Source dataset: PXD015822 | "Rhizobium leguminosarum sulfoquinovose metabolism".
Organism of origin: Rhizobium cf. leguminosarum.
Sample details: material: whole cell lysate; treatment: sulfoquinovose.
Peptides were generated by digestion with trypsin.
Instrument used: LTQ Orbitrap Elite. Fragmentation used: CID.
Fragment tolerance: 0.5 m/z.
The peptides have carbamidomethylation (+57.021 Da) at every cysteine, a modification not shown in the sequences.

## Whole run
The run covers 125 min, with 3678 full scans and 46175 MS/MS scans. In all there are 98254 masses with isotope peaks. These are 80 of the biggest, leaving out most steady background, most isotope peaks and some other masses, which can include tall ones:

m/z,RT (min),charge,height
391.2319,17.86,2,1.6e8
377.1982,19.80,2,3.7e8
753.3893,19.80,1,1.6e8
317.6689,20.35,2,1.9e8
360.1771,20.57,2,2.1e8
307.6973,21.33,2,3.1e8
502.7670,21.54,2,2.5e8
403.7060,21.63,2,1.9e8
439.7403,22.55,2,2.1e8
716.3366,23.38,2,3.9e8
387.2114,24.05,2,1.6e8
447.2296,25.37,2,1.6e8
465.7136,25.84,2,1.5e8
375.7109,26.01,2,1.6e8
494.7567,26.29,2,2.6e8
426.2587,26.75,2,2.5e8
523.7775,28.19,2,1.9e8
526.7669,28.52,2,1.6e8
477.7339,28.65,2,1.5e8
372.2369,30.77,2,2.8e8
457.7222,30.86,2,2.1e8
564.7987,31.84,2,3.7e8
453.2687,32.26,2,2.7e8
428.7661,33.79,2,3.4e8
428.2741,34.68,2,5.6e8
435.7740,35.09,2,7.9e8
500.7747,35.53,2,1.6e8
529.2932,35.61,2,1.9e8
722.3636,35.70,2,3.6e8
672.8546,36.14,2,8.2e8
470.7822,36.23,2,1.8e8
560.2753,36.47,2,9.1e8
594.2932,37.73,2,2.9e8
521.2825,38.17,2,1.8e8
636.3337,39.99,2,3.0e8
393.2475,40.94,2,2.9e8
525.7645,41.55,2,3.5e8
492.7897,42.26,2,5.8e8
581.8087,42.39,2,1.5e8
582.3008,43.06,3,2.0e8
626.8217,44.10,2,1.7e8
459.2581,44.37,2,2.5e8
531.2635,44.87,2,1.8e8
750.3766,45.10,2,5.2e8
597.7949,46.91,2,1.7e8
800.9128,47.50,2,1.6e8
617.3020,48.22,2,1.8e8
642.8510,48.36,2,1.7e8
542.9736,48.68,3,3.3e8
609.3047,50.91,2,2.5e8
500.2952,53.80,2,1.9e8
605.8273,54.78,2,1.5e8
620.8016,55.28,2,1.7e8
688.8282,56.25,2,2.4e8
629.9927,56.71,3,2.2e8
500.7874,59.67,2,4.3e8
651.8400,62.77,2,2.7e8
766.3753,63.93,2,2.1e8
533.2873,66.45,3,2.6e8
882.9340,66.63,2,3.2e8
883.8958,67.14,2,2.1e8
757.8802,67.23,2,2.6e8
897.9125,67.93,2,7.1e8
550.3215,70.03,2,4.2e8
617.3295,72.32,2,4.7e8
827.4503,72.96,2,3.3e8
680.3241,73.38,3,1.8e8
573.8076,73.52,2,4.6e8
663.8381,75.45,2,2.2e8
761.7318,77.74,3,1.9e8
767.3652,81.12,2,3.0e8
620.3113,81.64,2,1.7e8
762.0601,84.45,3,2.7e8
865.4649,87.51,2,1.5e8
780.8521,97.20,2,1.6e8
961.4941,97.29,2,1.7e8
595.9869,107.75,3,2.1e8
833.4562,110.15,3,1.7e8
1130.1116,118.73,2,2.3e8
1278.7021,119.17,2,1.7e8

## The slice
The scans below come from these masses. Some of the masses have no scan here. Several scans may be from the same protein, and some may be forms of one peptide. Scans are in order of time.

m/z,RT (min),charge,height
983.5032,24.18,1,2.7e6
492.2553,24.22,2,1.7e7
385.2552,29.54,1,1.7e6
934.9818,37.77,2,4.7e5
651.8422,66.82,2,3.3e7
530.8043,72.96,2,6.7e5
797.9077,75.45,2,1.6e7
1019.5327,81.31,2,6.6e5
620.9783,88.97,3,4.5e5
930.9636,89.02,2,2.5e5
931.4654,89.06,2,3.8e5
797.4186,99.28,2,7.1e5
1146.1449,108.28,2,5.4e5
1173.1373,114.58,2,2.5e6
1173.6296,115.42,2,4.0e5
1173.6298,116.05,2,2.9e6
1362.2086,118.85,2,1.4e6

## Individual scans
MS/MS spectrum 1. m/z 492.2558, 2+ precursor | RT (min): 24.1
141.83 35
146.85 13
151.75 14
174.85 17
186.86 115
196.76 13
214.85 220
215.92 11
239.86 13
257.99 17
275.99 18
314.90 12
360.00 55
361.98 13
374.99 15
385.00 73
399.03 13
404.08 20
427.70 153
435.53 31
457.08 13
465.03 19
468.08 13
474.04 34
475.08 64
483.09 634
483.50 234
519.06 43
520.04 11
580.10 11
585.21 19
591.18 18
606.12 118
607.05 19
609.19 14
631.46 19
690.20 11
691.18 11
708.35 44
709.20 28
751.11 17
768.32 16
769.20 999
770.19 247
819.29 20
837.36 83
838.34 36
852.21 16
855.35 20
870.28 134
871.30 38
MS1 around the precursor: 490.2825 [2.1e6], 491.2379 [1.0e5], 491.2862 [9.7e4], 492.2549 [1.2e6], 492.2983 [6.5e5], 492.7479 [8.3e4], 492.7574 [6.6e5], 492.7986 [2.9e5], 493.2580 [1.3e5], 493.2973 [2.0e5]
Fragment assignments:
mz,ion
404.08,y4
519.06,y5 +D
606.12,y6 +S
769.20,y7 +Y
385.00,y7++
870.28,y8 +T
435.53,y8++
214.85,b2 +IT
837.36,b8
360.00,b3-H2O
186.86,a2
483.09,p-H2O++
520.04,y5 iso1
607.05,y6 iso1
770.19,y7 iso1
838.34,b8 iso1
871.30,y8 iso1
Match: ITYSDGTVK
Match confidence: 0.99
Close rivals: none found

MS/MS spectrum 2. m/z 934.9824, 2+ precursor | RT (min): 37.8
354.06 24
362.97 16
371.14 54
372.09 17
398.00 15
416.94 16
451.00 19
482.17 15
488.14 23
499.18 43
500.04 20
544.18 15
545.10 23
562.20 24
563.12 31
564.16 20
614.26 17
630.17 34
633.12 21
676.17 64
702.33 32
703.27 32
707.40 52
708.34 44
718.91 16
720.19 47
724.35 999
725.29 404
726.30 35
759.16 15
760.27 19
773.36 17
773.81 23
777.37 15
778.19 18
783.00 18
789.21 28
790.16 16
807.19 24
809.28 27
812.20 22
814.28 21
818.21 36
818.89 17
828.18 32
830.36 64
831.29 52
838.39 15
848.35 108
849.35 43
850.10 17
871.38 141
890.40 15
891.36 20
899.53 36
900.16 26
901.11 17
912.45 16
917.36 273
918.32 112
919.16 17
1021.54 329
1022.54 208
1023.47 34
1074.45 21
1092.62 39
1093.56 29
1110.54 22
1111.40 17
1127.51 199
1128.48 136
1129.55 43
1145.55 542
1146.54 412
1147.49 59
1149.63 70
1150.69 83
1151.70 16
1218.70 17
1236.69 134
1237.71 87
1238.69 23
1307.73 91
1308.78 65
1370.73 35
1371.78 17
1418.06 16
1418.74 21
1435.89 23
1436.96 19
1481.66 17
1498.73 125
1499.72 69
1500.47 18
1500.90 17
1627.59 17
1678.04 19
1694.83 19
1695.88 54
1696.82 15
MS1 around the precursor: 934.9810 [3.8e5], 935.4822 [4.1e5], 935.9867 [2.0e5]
Fragment assignments:
mz,ion
371.14,y3 +PVR
499.18,y4 +Q
724.35,y6 +PQ
1021.54,y9 +SPI
1092.62,y10 +A
1149.63,y11 +G
1236.69,y12 +S
1307.73,y13 +A
1435.89,y14 +Q
899.53,y17++ +YAQ
562.20,b5
720.19,b7 +AS
848.35,b9 +GA
1145.55,b12 +SPI
1370.73,b14 +PQ
1498.73,b15 +Q
1694.83,b17 +PV
707.40,y6-NH3
1418.74,y14-NH3
545.10,b5-NH3
702.33,b7-H2O
703.27,b7-NH3
830.36,b9-H2O
917.36,b10-H2O
1127.51,b12-H2O
372.09,y3 iso1
725.29,y6 iso1
849.35,b9 iso1
918.32,b10-H2O iso1
1022.54,y9 iso1
1093.56,y10 iso1
1146.54,b12 iso1
1237.71,y12 iso1
1308.78,y13 iso1
1371.78,b14 iso1
1436.96,y14 iso1
1499.72,b15 iso1
Match: AYAQQASGASPIPQQPVR
Match confidence: 0.99
Close rivals: none found

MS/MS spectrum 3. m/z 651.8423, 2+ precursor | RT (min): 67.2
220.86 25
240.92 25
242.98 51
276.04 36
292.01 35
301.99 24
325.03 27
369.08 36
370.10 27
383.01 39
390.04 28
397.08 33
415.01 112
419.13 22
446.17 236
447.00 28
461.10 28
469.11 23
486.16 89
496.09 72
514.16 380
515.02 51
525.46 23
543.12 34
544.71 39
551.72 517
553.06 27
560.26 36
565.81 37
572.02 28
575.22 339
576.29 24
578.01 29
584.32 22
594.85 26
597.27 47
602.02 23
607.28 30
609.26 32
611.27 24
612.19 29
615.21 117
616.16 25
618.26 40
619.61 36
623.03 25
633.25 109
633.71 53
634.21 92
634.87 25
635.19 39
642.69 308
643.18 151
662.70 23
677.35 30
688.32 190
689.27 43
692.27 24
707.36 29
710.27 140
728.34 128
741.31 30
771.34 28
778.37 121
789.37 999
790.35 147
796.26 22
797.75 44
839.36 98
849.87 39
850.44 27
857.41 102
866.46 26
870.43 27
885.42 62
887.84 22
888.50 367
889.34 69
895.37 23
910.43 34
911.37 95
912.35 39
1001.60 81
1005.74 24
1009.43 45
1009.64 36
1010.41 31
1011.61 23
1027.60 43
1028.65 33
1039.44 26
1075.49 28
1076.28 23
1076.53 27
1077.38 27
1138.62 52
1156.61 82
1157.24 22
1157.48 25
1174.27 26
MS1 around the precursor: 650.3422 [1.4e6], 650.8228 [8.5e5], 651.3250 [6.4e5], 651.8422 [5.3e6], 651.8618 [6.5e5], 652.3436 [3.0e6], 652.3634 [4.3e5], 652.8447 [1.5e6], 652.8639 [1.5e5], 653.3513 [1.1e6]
Fragment assignments:
mz,ion
276.04,y2 +EK
446.17,y4 +GL
575.22,y5 +E
688.32,y6 +I
789.37,y7 +T
888.50,y8 +V
1001.60,y9 +L
301.99,b3 +GDE
415.01,b4 +L
514.16,b5 +V
615.21,b6 +T
728.34,b7 +I
857.41,b8 +E
1027.60,b10 +GL
1156.61,b11 +E
771.34,y7-H2O
870.43,y8-H2O
397.08,b4-H2O
496.09,b5-H2O
597.27,b6-H2O
710.27,b7-H2O
839.36,b8-H2O
1009.43,b10-H2O
486.16,a5
642.69,p-H2O++
447.00,y4 iso1
515.02,b5 iso1
576.29,y5 iso1
616.16,b6 iso1
689.27,y6 iso1
790.35,y7 iso1
889.34,y8 iso1
1028.65,b10 iso1
Match: GDELVTIEGLEK
Match confidence: 0.50
Close rivals: GDEIVTIEGLEK [0.50]
Mass alone cannot separate the I and L versions.

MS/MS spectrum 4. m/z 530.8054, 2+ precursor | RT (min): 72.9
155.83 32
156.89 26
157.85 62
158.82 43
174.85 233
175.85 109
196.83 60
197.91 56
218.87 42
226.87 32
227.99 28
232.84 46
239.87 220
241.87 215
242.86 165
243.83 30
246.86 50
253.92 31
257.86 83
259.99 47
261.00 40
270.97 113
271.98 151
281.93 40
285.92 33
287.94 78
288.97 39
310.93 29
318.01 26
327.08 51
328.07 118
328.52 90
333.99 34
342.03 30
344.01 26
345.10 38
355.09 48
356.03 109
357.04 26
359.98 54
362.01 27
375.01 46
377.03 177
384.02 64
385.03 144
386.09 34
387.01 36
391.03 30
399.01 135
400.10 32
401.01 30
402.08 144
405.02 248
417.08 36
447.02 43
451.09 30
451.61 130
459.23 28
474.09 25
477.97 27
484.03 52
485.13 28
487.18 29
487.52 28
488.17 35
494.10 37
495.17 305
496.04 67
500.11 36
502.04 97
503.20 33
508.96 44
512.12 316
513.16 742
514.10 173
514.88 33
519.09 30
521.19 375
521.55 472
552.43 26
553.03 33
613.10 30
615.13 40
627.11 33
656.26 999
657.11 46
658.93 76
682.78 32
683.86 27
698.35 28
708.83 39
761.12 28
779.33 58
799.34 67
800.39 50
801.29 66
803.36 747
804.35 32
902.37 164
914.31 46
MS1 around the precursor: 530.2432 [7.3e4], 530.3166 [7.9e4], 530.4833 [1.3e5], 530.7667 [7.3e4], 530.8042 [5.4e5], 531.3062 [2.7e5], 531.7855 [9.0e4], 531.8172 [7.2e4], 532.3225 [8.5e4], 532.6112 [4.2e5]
Fragment assignments:
mz,ion
259.99,y2 +LK
375.01,y3 +D
656.26,y6 +PLA
328.52,y6++
803.36,y7 +F
402.08,y7++
902.37,y8 +V
451.61,y8++
495.17,y9++ +S
257.86,b3 +ASV
405.02,b4 +F
502.04,b5 +P
615.13,b6 +L
801.29,b8 +AD
914.31,b9 +L
239.87,b3-H2O
387.01,b4-H2O
377.03,a4
521.55,p-H2O++
503.20,b5 iso1
657.11,y6 iso1
804.35,y7 iso1
Match: ASVFPLADLK
Match confidence: 0.99
Close rivals: none found

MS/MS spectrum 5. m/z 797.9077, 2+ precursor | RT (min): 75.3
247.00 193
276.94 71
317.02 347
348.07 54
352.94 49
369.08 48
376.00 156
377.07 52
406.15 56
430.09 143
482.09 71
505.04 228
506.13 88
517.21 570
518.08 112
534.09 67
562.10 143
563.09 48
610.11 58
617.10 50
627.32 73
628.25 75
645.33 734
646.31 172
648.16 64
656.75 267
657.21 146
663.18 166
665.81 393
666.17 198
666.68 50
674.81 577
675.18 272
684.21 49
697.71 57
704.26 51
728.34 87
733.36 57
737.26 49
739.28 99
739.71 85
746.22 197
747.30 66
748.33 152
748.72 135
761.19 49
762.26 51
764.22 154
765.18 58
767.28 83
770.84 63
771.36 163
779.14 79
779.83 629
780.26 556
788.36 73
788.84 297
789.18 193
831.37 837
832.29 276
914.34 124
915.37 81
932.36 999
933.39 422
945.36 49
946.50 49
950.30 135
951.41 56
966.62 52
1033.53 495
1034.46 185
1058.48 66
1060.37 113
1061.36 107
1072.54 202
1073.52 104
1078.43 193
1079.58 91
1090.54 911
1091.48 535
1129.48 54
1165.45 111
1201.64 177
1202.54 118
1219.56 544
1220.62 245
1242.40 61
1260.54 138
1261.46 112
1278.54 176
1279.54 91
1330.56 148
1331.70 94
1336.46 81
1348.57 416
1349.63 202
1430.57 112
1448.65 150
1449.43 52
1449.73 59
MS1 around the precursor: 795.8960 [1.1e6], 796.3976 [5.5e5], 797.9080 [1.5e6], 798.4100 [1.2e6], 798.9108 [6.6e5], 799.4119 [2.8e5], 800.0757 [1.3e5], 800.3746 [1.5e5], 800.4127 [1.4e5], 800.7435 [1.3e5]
Fragment assignments:
mz,ion
317.02,y3 +GLK
430.09,y4 +L
517.21,y5 +S
645.33,y6 +Q
831.37,y7 +W
932.36,y8 +T
1033.53,y9 +T
1090.54,y10 +G
1219.56,y11 +E
1348.57,y12 +E
674.81,y12++
748.33,y13++ +F
247.00,b2 +VF
376.00,b3 +E
505.04,b4 +E
562.10,b5 +G
663.18,b6 +T
764.22,b7 +T
950.30,b8 +W
1078.43,b9 +Q
1165.45,b10 +S
1278.54,b11 +L
1448.65,b13 +GL
627.32,y6-H2O
628.25,y6-NH3
1330.56,y12-H2O
746.22,b7-H2O
1060.37,b9-H2O
1260.54,b11-H2O
1430.57,b13-H2O
348.07,a3
534.09,a5
788.84,p-H2O++
377.07,b3 iso1
506.13,b4 iso1
518.08,y5 iso1
563.09,b5 iso1
646.31,y6 iso1
747.30,b7-H2O iso1
765.18,b7 iso1
832.29,y7 iso1
933.39,y8 iso1
951.41,b8 iso1
1034.46,y9 iso1
1079.58,b9 iso1
1091.48,y10 iso1
1220.62,y11 iso1
1279.54,b11 iso1
1331.70,y12-H2O iso1
1349.63,y12 iso1
Match: VFEEGTTWQSLGLK
Match confidence: 0.99
Close rivals: none found

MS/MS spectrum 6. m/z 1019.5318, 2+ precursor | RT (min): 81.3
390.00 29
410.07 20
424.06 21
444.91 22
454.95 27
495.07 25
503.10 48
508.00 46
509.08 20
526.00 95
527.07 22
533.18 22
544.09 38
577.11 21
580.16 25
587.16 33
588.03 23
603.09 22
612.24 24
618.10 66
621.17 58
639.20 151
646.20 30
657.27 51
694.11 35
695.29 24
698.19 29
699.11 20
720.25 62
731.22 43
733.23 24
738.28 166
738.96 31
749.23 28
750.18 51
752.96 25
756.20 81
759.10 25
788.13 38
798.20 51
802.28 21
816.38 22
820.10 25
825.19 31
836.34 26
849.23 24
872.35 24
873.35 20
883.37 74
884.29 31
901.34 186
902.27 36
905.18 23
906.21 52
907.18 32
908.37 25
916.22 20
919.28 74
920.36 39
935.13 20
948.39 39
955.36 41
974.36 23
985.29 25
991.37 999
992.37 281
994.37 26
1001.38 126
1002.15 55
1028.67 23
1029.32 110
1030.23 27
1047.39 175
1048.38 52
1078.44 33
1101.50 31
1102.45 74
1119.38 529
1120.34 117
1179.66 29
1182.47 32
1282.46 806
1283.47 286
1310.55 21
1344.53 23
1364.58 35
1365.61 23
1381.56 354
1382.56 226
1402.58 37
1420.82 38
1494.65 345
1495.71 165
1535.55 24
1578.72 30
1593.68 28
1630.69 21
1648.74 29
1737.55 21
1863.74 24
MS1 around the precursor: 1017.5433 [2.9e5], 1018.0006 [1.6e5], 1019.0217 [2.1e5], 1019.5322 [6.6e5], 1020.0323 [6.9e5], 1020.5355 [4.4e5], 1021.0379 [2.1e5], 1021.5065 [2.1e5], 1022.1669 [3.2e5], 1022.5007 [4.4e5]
Fragment assignments:
mz,ion
390.00,y3 +SQR
503.10,y4 +L
618.10,y5 +D
731.22,y6 +L
991.37,y8 +PY
1119.38,y9 +Q
1282.46,y10 +Y
1381.56,y11 +V
1494.65,y12 +I
1593.68,y13 +V
948.39,y17++
544.09,b7
657.27,b8 +I
756.20,b9 +V
919.28,b10 +Y
1047.39,b11 +Q
1535.55,b15
1648.74,b16 +L
1863.74,b18 +SQ
974.36,y8-NH3
1101.50,y9-H2O
1102.45,y9-NH3
1364.58,y11-NH3
526.00,b7-H2O
639.20,b8-H2O
738.28,b9-H2O
901.34,b10-H2O
1029.32,b11-H2O
1402.58,b14-H2O
1630.69,b16-H2O
527.07,b7-H2O iso1
902.27,b10-H2O iso1
920.36,b10 iso1
992.37,y8 iso1
1030.23,b11-H2O iso1
1048.38,b11 iso1
1120.34,y9 iso1
1283.47,y10 iso1
1365.61,y11-NH3 iso1
1382.56,y11 iso1
1495.71,y12 iso1
Match: AAGTGSVIVYQPYLDLSQR
Match confidence: 0.99
Close rivals: none found

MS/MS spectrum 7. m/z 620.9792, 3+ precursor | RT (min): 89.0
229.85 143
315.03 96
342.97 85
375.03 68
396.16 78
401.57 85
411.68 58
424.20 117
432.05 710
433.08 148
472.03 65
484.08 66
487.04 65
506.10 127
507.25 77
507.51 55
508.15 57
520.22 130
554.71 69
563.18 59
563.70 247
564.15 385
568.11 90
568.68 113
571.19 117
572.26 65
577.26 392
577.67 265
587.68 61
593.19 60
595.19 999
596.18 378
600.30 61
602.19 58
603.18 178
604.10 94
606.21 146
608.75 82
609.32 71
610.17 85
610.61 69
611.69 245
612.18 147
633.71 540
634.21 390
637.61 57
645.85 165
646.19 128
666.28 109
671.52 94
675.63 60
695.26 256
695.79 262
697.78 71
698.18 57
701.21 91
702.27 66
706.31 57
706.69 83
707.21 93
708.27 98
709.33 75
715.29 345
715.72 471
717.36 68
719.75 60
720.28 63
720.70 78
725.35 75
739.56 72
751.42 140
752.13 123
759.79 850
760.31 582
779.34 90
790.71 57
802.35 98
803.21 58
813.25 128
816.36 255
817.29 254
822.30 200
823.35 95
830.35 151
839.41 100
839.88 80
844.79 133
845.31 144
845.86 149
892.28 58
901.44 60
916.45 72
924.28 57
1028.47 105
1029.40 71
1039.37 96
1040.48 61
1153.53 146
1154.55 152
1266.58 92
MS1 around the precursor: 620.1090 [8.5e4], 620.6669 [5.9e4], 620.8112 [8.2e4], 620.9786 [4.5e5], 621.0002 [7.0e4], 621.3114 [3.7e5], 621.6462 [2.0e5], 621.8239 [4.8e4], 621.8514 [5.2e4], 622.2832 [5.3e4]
Fragment assignments:
mz,ion
375.03,y3 +AER
432.05,y4 +G
595.19,y5 +Y
708.27,y6 +I
822.30,y7 +N
411.68,y7++
610.17,y10++ +HLF
645.85,y11++ +A
695.79,y12++ +V
759.79,y13++ +E
816.36,y14++ +L
845.31,y15++ +G
563.70,y15+++
229.85,b3 +DGG
342.97,b4 +L
472.03,b5 +E
571.19,b6 +V
892.28,b9 +AHL
1039.37,b10 +F
520.22,b10++
1153.53,b11 +N
577.26,b11++
1266.58,b12 +I
633.71,b12++
715.72,b13++ +Y
779.34,b8 or b15++
433.08,y4 iso1
596.18,y5 iso1
823.35,y7 iso1
1040.48,b10 iso1
Match: DGGLEVAHLFNIYGAER
Match confidence: 0.99
Close rivals: none found

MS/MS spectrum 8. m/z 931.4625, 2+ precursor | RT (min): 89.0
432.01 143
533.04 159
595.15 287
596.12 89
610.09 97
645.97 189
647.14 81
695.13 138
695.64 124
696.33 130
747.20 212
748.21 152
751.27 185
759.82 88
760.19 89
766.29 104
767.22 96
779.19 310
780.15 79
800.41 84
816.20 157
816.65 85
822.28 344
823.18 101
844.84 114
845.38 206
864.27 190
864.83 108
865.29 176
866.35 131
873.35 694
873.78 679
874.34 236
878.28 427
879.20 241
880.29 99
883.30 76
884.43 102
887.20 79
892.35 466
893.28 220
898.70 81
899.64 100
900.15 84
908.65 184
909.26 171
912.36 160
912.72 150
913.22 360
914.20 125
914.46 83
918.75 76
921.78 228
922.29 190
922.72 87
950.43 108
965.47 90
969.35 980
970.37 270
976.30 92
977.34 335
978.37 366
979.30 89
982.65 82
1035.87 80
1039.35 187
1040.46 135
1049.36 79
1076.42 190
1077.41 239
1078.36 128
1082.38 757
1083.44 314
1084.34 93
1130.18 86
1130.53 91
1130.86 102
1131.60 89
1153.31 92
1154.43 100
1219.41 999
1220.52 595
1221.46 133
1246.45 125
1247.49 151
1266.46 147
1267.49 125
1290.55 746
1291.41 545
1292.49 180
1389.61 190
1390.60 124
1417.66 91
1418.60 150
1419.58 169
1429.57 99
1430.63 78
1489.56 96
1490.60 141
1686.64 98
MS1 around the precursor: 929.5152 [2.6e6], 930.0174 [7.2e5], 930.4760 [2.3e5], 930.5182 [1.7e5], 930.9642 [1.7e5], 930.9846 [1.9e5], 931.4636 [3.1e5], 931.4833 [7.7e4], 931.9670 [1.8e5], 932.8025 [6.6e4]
Fragment assignments:
mz,ion
432.01,y4
595.15,y5 +Y
822.28,y7 +NI
969.35,y8 +F
1082.38,y9 +L
1219.41,y10 +H
1290.55,y11 +A
1389.61,y12 +V
759.82,y13++ +E
844.84,y15++ +GL
873.35,y16++ +G
779.19,b8
892.35,b9 +L
1039.35,b10 +F
1266.46,b12 +NI
1429.57,b13 +Y
1686.64,b16 +GAE
921.78,p-H2O++
596.12,y5 iso1
780.15,b8 iso1
823.18,y7 iso1
893.28,b9 iso1
970.37,y8 iso1
1040.46,b10 iso1
1083.44,y9 iso1
1220.52,y10 iso1
1267.49,b12 iso1
1291.41,y11 iso1
1390.60,y12 iso1
1430.63,b13 iso1
Match: DGGLEVAHLFNIYGAER selected as M+1
Match confidence: 0.99
Close rivals: none found

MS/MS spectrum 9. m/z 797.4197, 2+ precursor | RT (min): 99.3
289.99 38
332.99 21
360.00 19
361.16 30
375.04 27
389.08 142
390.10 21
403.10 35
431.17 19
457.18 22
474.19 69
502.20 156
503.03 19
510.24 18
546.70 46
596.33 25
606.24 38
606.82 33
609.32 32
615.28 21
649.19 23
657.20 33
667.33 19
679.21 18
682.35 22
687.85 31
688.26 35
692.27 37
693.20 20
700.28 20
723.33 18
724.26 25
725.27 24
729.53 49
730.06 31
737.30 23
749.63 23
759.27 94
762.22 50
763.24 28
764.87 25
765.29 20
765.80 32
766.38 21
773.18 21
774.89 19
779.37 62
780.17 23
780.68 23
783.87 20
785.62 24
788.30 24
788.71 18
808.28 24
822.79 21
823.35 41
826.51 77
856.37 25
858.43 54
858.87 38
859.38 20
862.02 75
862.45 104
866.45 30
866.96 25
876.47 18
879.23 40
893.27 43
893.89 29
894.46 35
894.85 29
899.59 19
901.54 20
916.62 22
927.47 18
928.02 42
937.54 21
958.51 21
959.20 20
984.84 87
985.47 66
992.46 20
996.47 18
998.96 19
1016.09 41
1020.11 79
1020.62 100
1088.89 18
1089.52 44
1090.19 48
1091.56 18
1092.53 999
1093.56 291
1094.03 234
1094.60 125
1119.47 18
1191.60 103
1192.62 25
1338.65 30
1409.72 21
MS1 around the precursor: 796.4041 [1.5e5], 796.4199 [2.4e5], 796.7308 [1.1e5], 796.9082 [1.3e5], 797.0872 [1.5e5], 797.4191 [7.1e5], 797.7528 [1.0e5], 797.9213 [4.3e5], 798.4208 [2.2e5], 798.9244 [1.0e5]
Fragment assignments:
mz,ion
609.32,y4
724.26,y5 +D
1092.53,y9
1191.60,y10 +V
1338.65,y11 +F
1409.72,y12 +A
403.10,b4
502.20,b5 +V
985.47,b10
682.35,b7-H2O
474.19,a5
503.03,b5 iso1
1093.56,y9 iso1
1192.62,y10 iso1
Match: IAAFVPTVADFEWK
Match confidence: 0.99
Close rivals: none found

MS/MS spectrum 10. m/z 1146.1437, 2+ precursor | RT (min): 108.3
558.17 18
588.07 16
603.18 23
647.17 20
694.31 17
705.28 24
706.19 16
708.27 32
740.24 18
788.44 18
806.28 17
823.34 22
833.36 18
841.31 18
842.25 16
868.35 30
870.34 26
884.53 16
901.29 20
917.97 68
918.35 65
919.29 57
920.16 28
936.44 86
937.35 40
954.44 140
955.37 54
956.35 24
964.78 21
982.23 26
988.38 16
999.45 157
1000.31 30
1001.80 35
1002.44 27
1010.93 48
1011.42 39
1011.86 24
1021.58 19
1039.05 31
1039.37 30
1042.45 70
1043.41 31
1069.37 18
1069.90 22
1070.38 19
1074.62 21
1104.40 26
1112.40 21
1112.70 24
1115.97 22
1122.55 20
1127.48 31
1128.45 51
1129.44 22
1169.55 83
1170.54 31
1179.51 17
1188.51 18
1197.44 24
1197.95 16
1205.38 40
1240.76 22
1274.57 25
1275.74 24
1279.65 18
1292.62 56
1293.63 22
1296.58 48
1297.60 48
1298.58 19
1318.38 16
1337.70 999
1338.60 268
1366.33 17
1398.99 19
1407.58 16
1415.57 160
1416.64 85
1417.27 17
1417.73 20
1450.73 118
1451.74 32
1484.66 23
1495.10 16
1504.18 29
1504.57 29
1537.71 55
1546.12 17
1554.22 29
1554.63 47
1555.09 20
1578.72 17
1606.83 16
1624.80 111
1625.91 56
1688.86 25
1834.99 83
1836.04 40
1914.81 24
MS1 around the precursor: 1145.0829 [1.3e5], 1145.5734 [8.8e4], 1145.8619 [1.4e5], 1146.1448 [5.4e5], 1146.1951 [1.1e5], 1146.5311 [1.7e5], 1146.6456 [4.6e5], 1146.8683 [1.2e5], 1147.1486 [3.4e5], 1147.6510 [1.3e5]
Fragment assignments:
mz,ion
603.18,y5
999.45,y9
1112.70,y10 +L
1169.55,y11 +G
1240.76,y12 +A
1337.70,y13 +P
1450.73,y14 +L
1537.71,y15 +S
1624.80,y16 +S
1834.99,y18 +PI
917.97,y18++
1039.05,y20++ +NQ
954.44,b9
1122.55,b11 +PA
1179.51,b12 +G
1292.62,b13 +L
1504.57,b15 +PD
1688.86,b17 +LA
823.34,b8-H2O
936.44,b9-H2O
1274.57,b13-H2O
955.37,b9 iso1
1000.31,y9 iso1
1170.54,y11 iso1
1275.74,b13-H2O iso1
1293.63,b13 iso1
1338.60,y13 iso1
1451.74,y14 iso1
1625.91,y16 iso1
1836.04,y18 iso1
Match: TINQPISSLPAGLPDLALLTEK
Match confidence: 0.99
Close rivals: none found

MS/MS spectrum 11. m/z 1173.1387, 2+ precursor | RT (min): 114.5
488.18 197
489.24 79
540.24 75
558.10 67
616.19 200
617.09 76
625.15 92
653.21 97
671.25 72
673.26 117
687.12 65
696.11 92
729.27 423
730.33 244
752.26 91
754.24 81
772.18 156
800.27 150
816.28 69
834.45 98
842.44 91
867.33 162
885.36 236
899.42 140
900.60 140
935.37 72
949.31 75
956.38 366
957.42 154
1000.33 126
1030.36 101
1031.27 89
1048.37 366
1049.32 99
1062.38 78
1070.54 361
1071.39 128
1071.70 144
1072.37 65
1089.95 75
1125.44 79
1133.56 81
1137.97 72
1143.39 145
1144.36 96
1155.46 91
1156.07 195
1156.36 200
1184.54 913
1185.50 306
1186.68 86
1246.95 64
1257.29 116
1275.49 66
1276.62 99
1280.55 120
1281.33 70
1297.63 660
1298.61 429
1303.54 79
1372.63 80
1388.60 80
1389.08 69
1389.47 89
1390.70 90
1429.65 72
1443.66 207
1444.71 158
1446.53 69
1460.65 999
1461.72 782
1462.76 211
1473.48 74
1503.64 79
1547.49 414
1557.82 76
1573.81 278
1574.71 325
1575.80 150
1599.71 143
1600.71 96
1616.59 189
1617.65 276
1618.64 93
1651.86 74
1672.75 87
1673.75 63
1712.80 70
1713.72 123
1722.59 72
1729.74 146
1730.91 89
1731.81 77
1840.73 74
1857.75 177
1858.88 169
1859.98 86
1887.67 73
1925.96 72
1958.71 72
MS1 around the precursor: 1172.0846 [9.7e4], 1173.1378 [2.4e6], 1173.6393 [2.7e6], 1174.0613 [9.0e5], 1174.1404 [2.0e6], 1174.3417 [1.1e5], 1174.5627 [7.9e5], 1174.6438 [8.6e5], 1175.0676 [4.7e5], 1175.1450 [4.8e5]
Fragment assignments:
mz,ion
488.18,y4
616.19,y5 +Q
729.27,y6 +L
842.44,y7 +I
899.42,y8 +G
956.38,y9 +G
1070.54,y10 +N
1184.54,y11 +N
1297.63,y12 +L
1460.65,y13 +Y
1573.81,y14 +I
1672.75,y15 +V
673.26,b6
772.18,b7 +V
885.36,b8 +I
1048.37,b9 +Y
1275.49,b11 +LN
1389.47,b12 +N
1446.53,b13 +G
1503.64,b14 +G
1616.59,b15 +I
1729.74,b16 +L
1857.75,b17 +Q
1280.55,y12-NH3
1443.66,y13-NH3
754.24,b7-H2O
867.33,b8-H2O
1030.36,b9-H2O
1143.39,b10-H2O
1372.63,b12-NH3
1429.65,b13-NH3
1599.71,b15-NH3
1712.80,b16-NH3
1840.73,b17-NH3
489.24,y4 iso1
617.09,y5 iso1
730.33,y6 iso1
957.42,y9 iso1
1049.32,b9 iso1
1071.39,y10 iso1
1144.36,b10-H2O iso1
1185.50,y11 iso1
1298.61,y12 iso1
1444.71,y13-NH3 iso1
1461.72,y13 iso1
1574.71,y14 iso1
1600.71,b15-NH3 iso1
1673.75,y15 iso1
1730.91,b16 iso1
1858.88,b17 iso1
Match: VDTLDEVIYLNNGGILQTVLR
Match confidence: 0.99
Close rivals: none found

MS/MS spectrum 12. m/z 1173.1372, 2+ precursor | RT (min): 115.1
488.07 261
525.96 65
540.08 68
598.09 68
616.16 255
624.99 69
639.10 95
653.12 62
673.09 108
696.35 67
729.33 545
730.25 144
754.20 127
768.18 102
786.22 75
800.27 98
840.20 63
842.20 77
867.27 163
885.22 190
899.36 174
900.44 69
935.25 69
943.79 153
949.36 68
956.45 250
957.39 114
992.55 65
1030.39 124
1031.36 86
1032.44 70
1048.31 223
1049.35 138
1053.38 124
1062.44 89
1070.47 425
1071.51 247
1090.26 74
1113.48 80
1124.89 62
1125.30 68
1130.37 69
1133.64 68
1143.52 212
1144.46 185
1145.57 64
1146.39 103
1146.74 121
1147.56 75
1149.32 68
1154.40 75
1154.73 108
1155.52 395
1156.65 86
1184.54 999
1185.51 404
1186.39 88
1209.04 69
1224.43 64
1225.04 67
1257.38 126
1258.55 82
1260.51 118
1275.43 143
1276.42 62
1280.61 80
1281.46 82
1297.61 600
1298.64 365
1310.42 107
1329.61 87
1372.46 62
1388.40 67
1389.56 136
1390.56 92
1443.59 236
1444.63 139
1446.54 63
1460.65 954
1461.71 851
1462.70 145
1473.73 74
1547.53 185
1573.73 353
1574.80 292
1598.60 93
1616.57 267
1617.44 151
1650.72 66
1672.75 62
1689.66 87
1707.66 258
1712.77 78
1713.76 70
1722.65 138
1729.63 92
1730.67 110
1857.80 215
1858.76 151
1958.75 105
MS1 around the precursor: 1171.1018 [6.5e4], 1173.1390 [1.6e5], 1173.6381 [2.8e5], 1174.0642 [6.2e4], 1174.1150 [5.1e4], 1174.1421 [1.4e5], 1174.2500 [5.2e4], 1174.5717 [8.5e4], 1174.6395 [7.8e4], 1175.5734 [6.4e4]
Same precursor as scan 11. The peaks in common include scan 11's y8, y9, y10, y11, y12, y13, y14 and y15.
Fragment assignments:
mz,ion
488.07,y4
616.16,y5 +Q
729.33,y6 +L
899.36,y8 +GI
956.45,y9 +G
1070.47,y10 +N
1184.54,y11 +N
1297.61,y12 +L
1460.65,y13 +Y
1573.73,y14 +I
1672.75,y15 +V
673.09,b6
885.22,b8 +VI
1048.31,b9 +Y
1275.43,b11 +LN
1389.56,b12 +N
1446.54,b13 +G
1616.57,b15 +GI
1729.63,b16 +L
1857.80,b17 +Q
1958.75,b18 +T
1280.61,y12-NH3
1443.59,y13-NH3
525.96,b5-H2O
754.20,b7-H2O
867.27,b8-H2O
1030.39,b9-H2O
1143.52,b10-H2O
1257.38,b11-H2O
1372.46,b12-NH3
1598.60,b15-H2O
1712.77,b16-NH3
730.25,y6 iso1
900.44,y8 iso1
957.39,y9 iso1
1031.36,b9-H2O iso1
1049.35,b9 iso1
1071.51,y10 iso1
1144.46,b10-H2O iso1
1185.51,y11 iso1
1258.55,b11-H2O iso1
1276.42,b11 iso1
1298.64,y12 iso1
1390.56,b12 iso1
1444.63,y13-NH3 iso1
1461.71,y13 iso1
1574.80,y14 iso1
1617.44,b15 iso1
1713.76,b16-NH3 iso1
1730.67,b16 iso1
1858.76,b17 iso1
Match: VDTLDEVIYLNNGGILQTVLR
Match confidence: 0.99
Close rivals: none found

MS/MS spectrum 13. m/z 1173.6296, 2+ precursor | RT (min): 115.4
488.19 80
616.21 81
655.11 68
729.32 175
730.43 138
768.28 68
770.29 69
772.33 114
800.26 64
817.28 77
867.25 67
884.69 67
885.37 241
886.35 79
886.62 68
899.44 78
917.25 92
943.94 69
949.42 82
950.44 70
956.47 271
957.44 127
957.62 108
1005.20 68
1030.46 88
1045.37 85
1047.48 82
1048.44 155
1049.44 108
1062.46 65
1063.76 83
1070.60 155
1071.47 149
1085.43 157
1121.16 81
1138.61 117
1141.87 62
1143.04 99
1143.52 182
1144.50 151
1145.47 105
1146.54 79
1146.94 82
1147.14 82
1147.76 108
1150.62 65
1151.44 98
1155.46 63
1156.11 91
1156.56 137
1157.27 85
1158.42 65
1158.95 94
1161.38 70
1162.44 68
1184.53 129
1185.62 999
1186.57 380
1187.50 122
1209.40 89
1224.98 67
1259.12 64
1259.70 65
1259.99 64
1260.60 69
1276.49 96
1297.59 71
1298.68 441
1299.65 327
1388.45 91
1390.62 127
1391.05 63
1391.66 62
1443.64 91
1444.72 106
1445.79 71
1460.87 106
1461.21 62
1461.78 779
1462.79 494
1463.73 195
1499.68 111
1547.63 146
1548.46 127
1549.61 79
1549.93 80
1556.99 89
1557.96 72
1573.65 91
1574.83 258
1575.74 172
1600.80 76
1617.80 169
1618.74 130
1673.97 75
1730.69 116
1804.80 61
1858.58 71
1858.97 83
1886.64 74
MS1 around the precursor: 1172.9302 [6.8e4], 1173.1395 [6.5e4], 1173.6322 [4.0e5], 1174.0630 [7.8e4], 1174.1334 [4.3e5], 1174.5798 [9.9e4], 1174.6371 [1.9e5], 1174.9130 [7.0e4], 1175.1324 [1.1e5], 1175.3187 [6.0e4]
Against scan 11, the neutral mass is about 0.98 Da heavier. Recurring here: scan 11's b8, b9, y4, y5, y6, y8, y9 and y10.
Fragment assignments:
mz,ion
488.19,y4
616.21,y5 +Q
729.32,y6 +L
899.44,y8 +GI
956.47,y9 +G
1070.60,y10 +N
1185.62,y11 +N[Deamidated]
1298.68,y12 +L
1461.78,y13 +Y
1574.83,y14 +I
1673.97,y15 +V
772.33,b7
885.37,b8 +I
1048.44,b9 +Y
1276.49,b11 +LN[Deamidated]
1390.62,b12 +N
1617.80,b15 +GGI
1730.69,b16 +L
1858.97,b17 +Q
1444.72,y13-NH3
655.11,b6-H2O
867.25,b8-H2O
1030.46,b9-H2O
1143.52,b10-H2O
1600.80,b15-NH3
886.35,b8 iso1
957.44,y9 iso1
1049.44,b9 iso1
1144.50,b10-H2O iso1
1186.57,y11 iso1
1299.65,y12 iso1
1445.79,y13-NH3 iso1
1462.79,y13 iso1
1575.74,y14 iso1
1618.74,b15 iso1
Match: VDTLDEVIYLN[Deamidated]NGGILQTVLR
Match confidence: 0.70
Close rivals: VDTLDEVIYLNN[Deamidated]GGILQTVLR [0.30]
Same sequence; the site is what is uncertain.

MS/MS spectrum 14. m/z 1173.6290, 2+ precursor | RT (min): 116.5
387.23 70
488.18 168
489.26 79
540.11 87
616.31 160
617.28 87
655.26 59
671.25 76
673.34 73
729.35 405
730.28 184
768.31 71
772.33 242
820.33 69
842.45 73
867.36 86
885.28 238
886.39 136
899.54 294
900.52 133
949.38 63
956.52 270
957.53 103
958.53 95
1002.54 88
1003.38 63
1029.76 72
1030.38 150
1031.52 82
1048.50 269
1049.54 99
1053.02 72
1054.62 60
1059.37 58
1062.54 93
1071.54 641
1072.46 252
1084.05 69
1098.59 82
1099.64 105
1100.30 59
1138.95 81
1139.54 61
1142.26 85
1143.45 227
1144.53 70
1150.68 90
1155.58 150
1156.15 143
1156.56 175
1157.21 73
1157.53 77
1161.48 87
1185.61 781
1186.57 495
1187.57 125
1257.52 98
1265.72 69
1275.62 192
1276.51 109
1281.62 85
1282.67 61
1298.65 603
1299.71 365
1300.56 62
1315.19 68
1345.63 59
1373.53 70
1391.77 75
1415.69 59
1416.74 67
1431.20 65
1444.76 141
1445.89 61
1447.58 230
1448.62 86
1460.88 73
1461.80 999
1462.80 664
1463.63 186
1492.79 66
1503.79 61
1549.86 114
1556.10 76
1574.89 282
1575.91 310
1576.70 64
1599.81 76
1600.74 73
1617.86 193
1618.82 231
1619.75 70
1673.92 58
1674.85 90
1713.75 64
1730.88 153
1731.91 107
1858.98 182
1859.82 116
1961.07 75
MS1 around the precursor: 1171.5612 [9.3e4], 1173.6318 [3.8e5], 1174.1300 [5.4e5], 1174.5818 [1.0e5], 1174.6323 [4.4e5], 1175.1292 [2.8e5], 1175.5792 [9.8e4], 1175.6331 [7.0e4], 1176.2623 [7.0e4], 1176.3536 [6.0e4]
Against scan 11, the neutral mass is about 0.98 Da heavier. The peaks in common include that scan's b9, b11, y4, y5, y6, y7, y8 and y9.
Fragment assignments:
mz,ion
387.23,y3 +VLR
488.18,y4 +T
616.31,y5 +Q
729.35,y6 +L
842.45,y7 +I
899.54,y8 +G
956.52,y9 +G
1071.54,y10 +N[Deamidated]
1185.61,y11 +N
1298.65,y12 +L
1461.80,y13 +Y
1574.89,y14 +I
1673.92,y15 +V
673.34,b6
772.33,b7 +V
885.28,b8 +I
1048.50,b9 +Y
1161.48,b10 +L
1275.62,b11 +N
1447.58,b13 +N[Deamidated]G
1617.86,b15 +GI
1730.88,b16 +L
1858.98,b17 +Q
1054.62,y10-NH3
1281.62,y12-NH3
1444.76,y13-NH3
655.26,b6-H2O
867.36,b8-H2O
1030.38,b9-H2O
1257.52,b11-H2O
1373.53,b12-NH3
1599.81,b15-H2O
1713.75,b16-NH3
730.28,y6 iso1
886.39,b8 iso1
900.52,y8 iso1
957.53,y9 iso1
1031.52,b9-H2O iso1
1049.54,b9 iso1
1072.46,y10 iso1
1186.57,y11 iso1
1276.51,b11 iso1
1282.67,y12-NH3 iso1
1299.71,y12 iso1
1445.89,y13-NH3 iso1
1448.62,b13 iso1
1462.80,y13 iso1
1575.91,y14 iso1
1618.82,b15 iso1
1731.91,b16 iso1
1859.82,b17 iso1
Match: VDTLDEVIYLNN[Deamidated]GGILQTVLR
Match confidence: 0.98
Close rivals: none found

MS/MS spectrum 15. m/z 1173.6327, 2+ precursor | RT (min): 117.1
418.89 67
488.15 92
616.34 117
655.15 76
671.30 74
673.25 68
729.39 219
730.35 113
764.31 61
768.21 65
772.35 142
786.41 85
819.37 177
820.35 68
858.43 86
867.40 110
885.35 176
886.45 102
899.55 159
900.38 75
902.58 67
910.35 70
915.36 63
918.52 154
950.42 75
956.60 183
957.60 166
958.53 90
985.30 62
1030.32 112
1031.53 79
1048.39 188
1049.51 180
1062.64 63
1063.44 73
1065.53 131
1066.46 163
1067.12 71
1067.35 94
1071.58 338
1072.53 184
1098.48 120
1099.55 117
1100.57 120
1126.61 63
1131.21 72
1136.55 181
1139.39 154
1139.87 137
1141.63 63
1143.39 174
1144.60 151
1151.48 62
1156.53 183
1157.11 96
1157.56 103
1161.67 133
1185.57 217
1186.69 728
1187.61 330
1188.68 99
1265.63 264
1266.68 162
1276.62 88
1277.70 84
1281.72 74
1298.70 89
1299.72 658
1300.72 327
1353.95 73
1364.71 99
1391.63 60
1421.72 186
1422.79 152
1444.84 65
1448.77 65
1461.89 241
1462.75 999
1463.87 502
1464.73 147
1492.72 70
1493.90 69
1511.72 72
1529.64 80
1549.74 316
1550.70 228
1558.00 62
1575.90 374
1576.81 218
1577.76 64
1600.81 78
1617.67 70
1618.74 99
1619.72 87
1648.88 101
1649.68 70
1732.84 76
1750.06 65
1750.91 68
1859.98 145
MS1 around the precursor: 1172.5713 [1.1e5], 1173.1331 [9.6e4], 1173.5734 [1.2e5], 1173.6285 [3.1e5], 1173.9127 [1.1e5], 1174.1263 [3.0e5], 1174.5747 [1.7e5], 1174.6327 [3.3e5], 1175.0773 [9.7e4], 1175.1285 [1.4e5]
The same precursor as scan 14. Recurring here: that scan's y5, y6, y8, y9, y10, y11, y12 and y13.
Fragment assignments:
mz,ion
488.15,y4
616.34,y5 +Q
729.39,y6 +L
899.55,y8 +GI
956.60,y9 +G
1071.58,y10 +N[Deamidated]
1185.57,y11 +N
1298.70,y12 +L
1461.89,y13 +Y
1066.46,y19++
673.25,b6
772.35,b7 +V
885.35,b8 +I
1048.39,b9 +Y
1161.67,b10 +L
1617.67,b15
1281.72,y12-NH3
1444.84,y13-NH3
950.42,y17-H2O++
655.15,b6-H2O
867.40,b8-H2O
1600.81,b15-NH3
730.35,y6 iso1
886.45,b8 iso1
900.38,y8 iso1
1072.53,y10 iso1
Match: VDTLDEVIYLNN[Deamidated]GGILQTVLR
Match confidence: 0.90
Close rivals: VDTLDEVIYLN[Deamidated]NGGILQTVLR [0.05]
Same sequence; the site is what is uncertain.

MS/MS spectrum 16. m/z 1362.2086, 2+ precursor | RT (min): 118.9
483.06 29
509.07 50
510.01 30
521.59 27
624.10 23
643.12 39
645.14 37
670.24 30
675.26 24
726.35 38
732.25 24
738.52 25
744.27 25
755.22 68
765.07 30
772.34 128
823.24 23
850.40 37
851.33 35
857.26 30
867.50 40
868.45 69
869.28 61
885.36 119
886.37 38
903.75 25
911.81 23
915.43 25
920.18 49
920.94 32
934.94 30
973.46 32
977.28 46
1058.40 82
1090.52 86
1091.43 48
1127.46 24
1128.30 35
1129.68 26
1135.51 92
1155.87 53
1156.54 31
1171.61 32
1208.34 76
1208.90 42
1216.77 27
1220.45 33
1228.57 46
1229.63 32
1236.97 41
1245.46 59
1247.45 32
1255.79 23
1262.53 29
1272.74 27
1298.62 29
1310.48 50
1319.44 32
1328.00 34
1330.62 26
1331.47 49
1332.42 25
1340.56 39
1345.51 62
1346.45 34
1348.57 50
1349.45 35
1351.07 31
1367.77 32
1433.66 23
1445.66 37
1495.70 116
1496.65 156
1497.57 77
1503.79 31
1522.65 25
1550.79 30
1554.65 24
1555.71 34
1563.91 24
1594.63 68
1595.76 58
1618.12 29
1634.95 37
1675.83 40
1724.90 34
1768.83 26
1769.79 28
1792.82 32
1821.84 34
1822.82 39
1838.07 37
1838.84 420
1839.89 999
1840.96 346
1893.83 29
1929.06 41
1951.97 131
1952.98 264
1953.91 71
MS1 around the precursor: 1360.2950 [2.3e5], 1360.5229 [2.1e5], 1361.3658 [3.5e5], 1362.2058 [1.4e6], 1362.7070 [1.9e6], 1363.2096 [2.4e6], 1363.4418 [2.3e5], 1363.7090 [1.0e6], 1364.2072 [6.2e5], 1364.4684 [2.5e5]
Fragment assignments:
mz,ion
1090.52,y10
1348.57,y12 +EE
1495.70,y13 +F
1838.84,y16 +PFV
1951.97,y17 +I
772.34,b8
885.36,b9 +I
1129.68,b11 +PF
1228.57,b12 +V
915.43,y8-NH3
1330.62,y12-H2O
1821.84,y16-NH3
867.50,b9-H2O
868.45,b9-NH3
744.27,a8
886.37,b9 iso1
1091.43,y10 iso1
1229.63,b12 iso1
1349.45,y12 iso1
1822.82,y16-NH3 iso1
Match: SNLVGMGIIPFVFEEGTTWQSLGLK
Match confidence: 0.90
Close rivals: none found

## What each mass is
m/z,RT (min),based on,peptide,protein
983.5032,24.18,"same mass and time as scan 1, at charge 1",ITYSDGTVK,acnA
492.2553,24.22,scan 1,ITYSDGTVK,acnA
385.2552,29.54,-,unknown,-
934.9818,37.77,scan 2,AYAQQASGASPIPQQPVR,Glycosyltransferase family 1 protein (A0A6P0BB21)
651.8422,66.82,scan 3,GDELVTIEGLEK (I or L uncertain),acnA
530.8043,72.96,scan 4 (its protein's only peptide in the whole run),ASVFPLADLK,Methyltransferase (A0A7K3VK79) (rests on one peptide)
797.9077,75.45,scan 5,VFEEGTTWQSLGLK,acnA
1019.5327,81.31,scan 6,AAGTGSVIVYQPYLDLSQR,Glycosyltransferase family 1 protein (A0A6P0BB21)
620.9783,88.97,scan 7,DGGLEVAHLFNIYGAER,Glycosyltransferase family 1 protein (A0A6P0BB21)
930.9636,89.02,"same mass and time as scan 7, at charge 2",DGGLEVAHLFNIYGAER,Glycosyltransferase family 1 protein (A0A6P0BB21)
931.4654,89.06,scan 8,DGGLEVAHLFNIYGAER selected as M+1,Glycosyltransferase family 1 protein (A0A6P0BB21)
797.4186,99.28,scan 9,IAAFVPTVADFEWK,Glycosyltransferase family 1 protein (A0A6P0BB21)
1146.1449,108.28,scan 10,TINQPISSLPAGLPDLALLTEK,Glycosyltransferase family 1 protein (A0A6P0BB21)
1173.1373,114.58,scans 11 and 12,VDTLDEVIYLNNGGILQTVLR,acnA
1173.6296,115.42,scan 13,VDTLDEVIYLN[Deamidated]NGGILQTVLR (site uncertain),acnA
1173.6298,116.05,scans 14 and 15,VDTLDEVIYLNN[Deamidated]GGILQTVLR,acnA
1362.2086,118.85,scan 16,SNLVGMGIIPFVFEEGTTWQSLGLK,acnA

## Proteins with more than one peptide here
- Scans 1, 3, 5, 11, 12, 13, 14, 15 and 16: 5 peptides of Aconitate hydratase (acnA, A0A7Y2R871, Rhizobium laguerreae). These scans cover residues 809-845, 856-864 and 872-892 of its 896 residues.
- Scans 2, 6, 7, 8, 9 and 10: 5 peptides of Glycosyltransferase family 1 protein (GR204_20530, A0A6P0BB21, Rhizobium leguminosarum). These scans cover residues 2-42, 247-260, 329-346 and 538-554 of its 658 residues.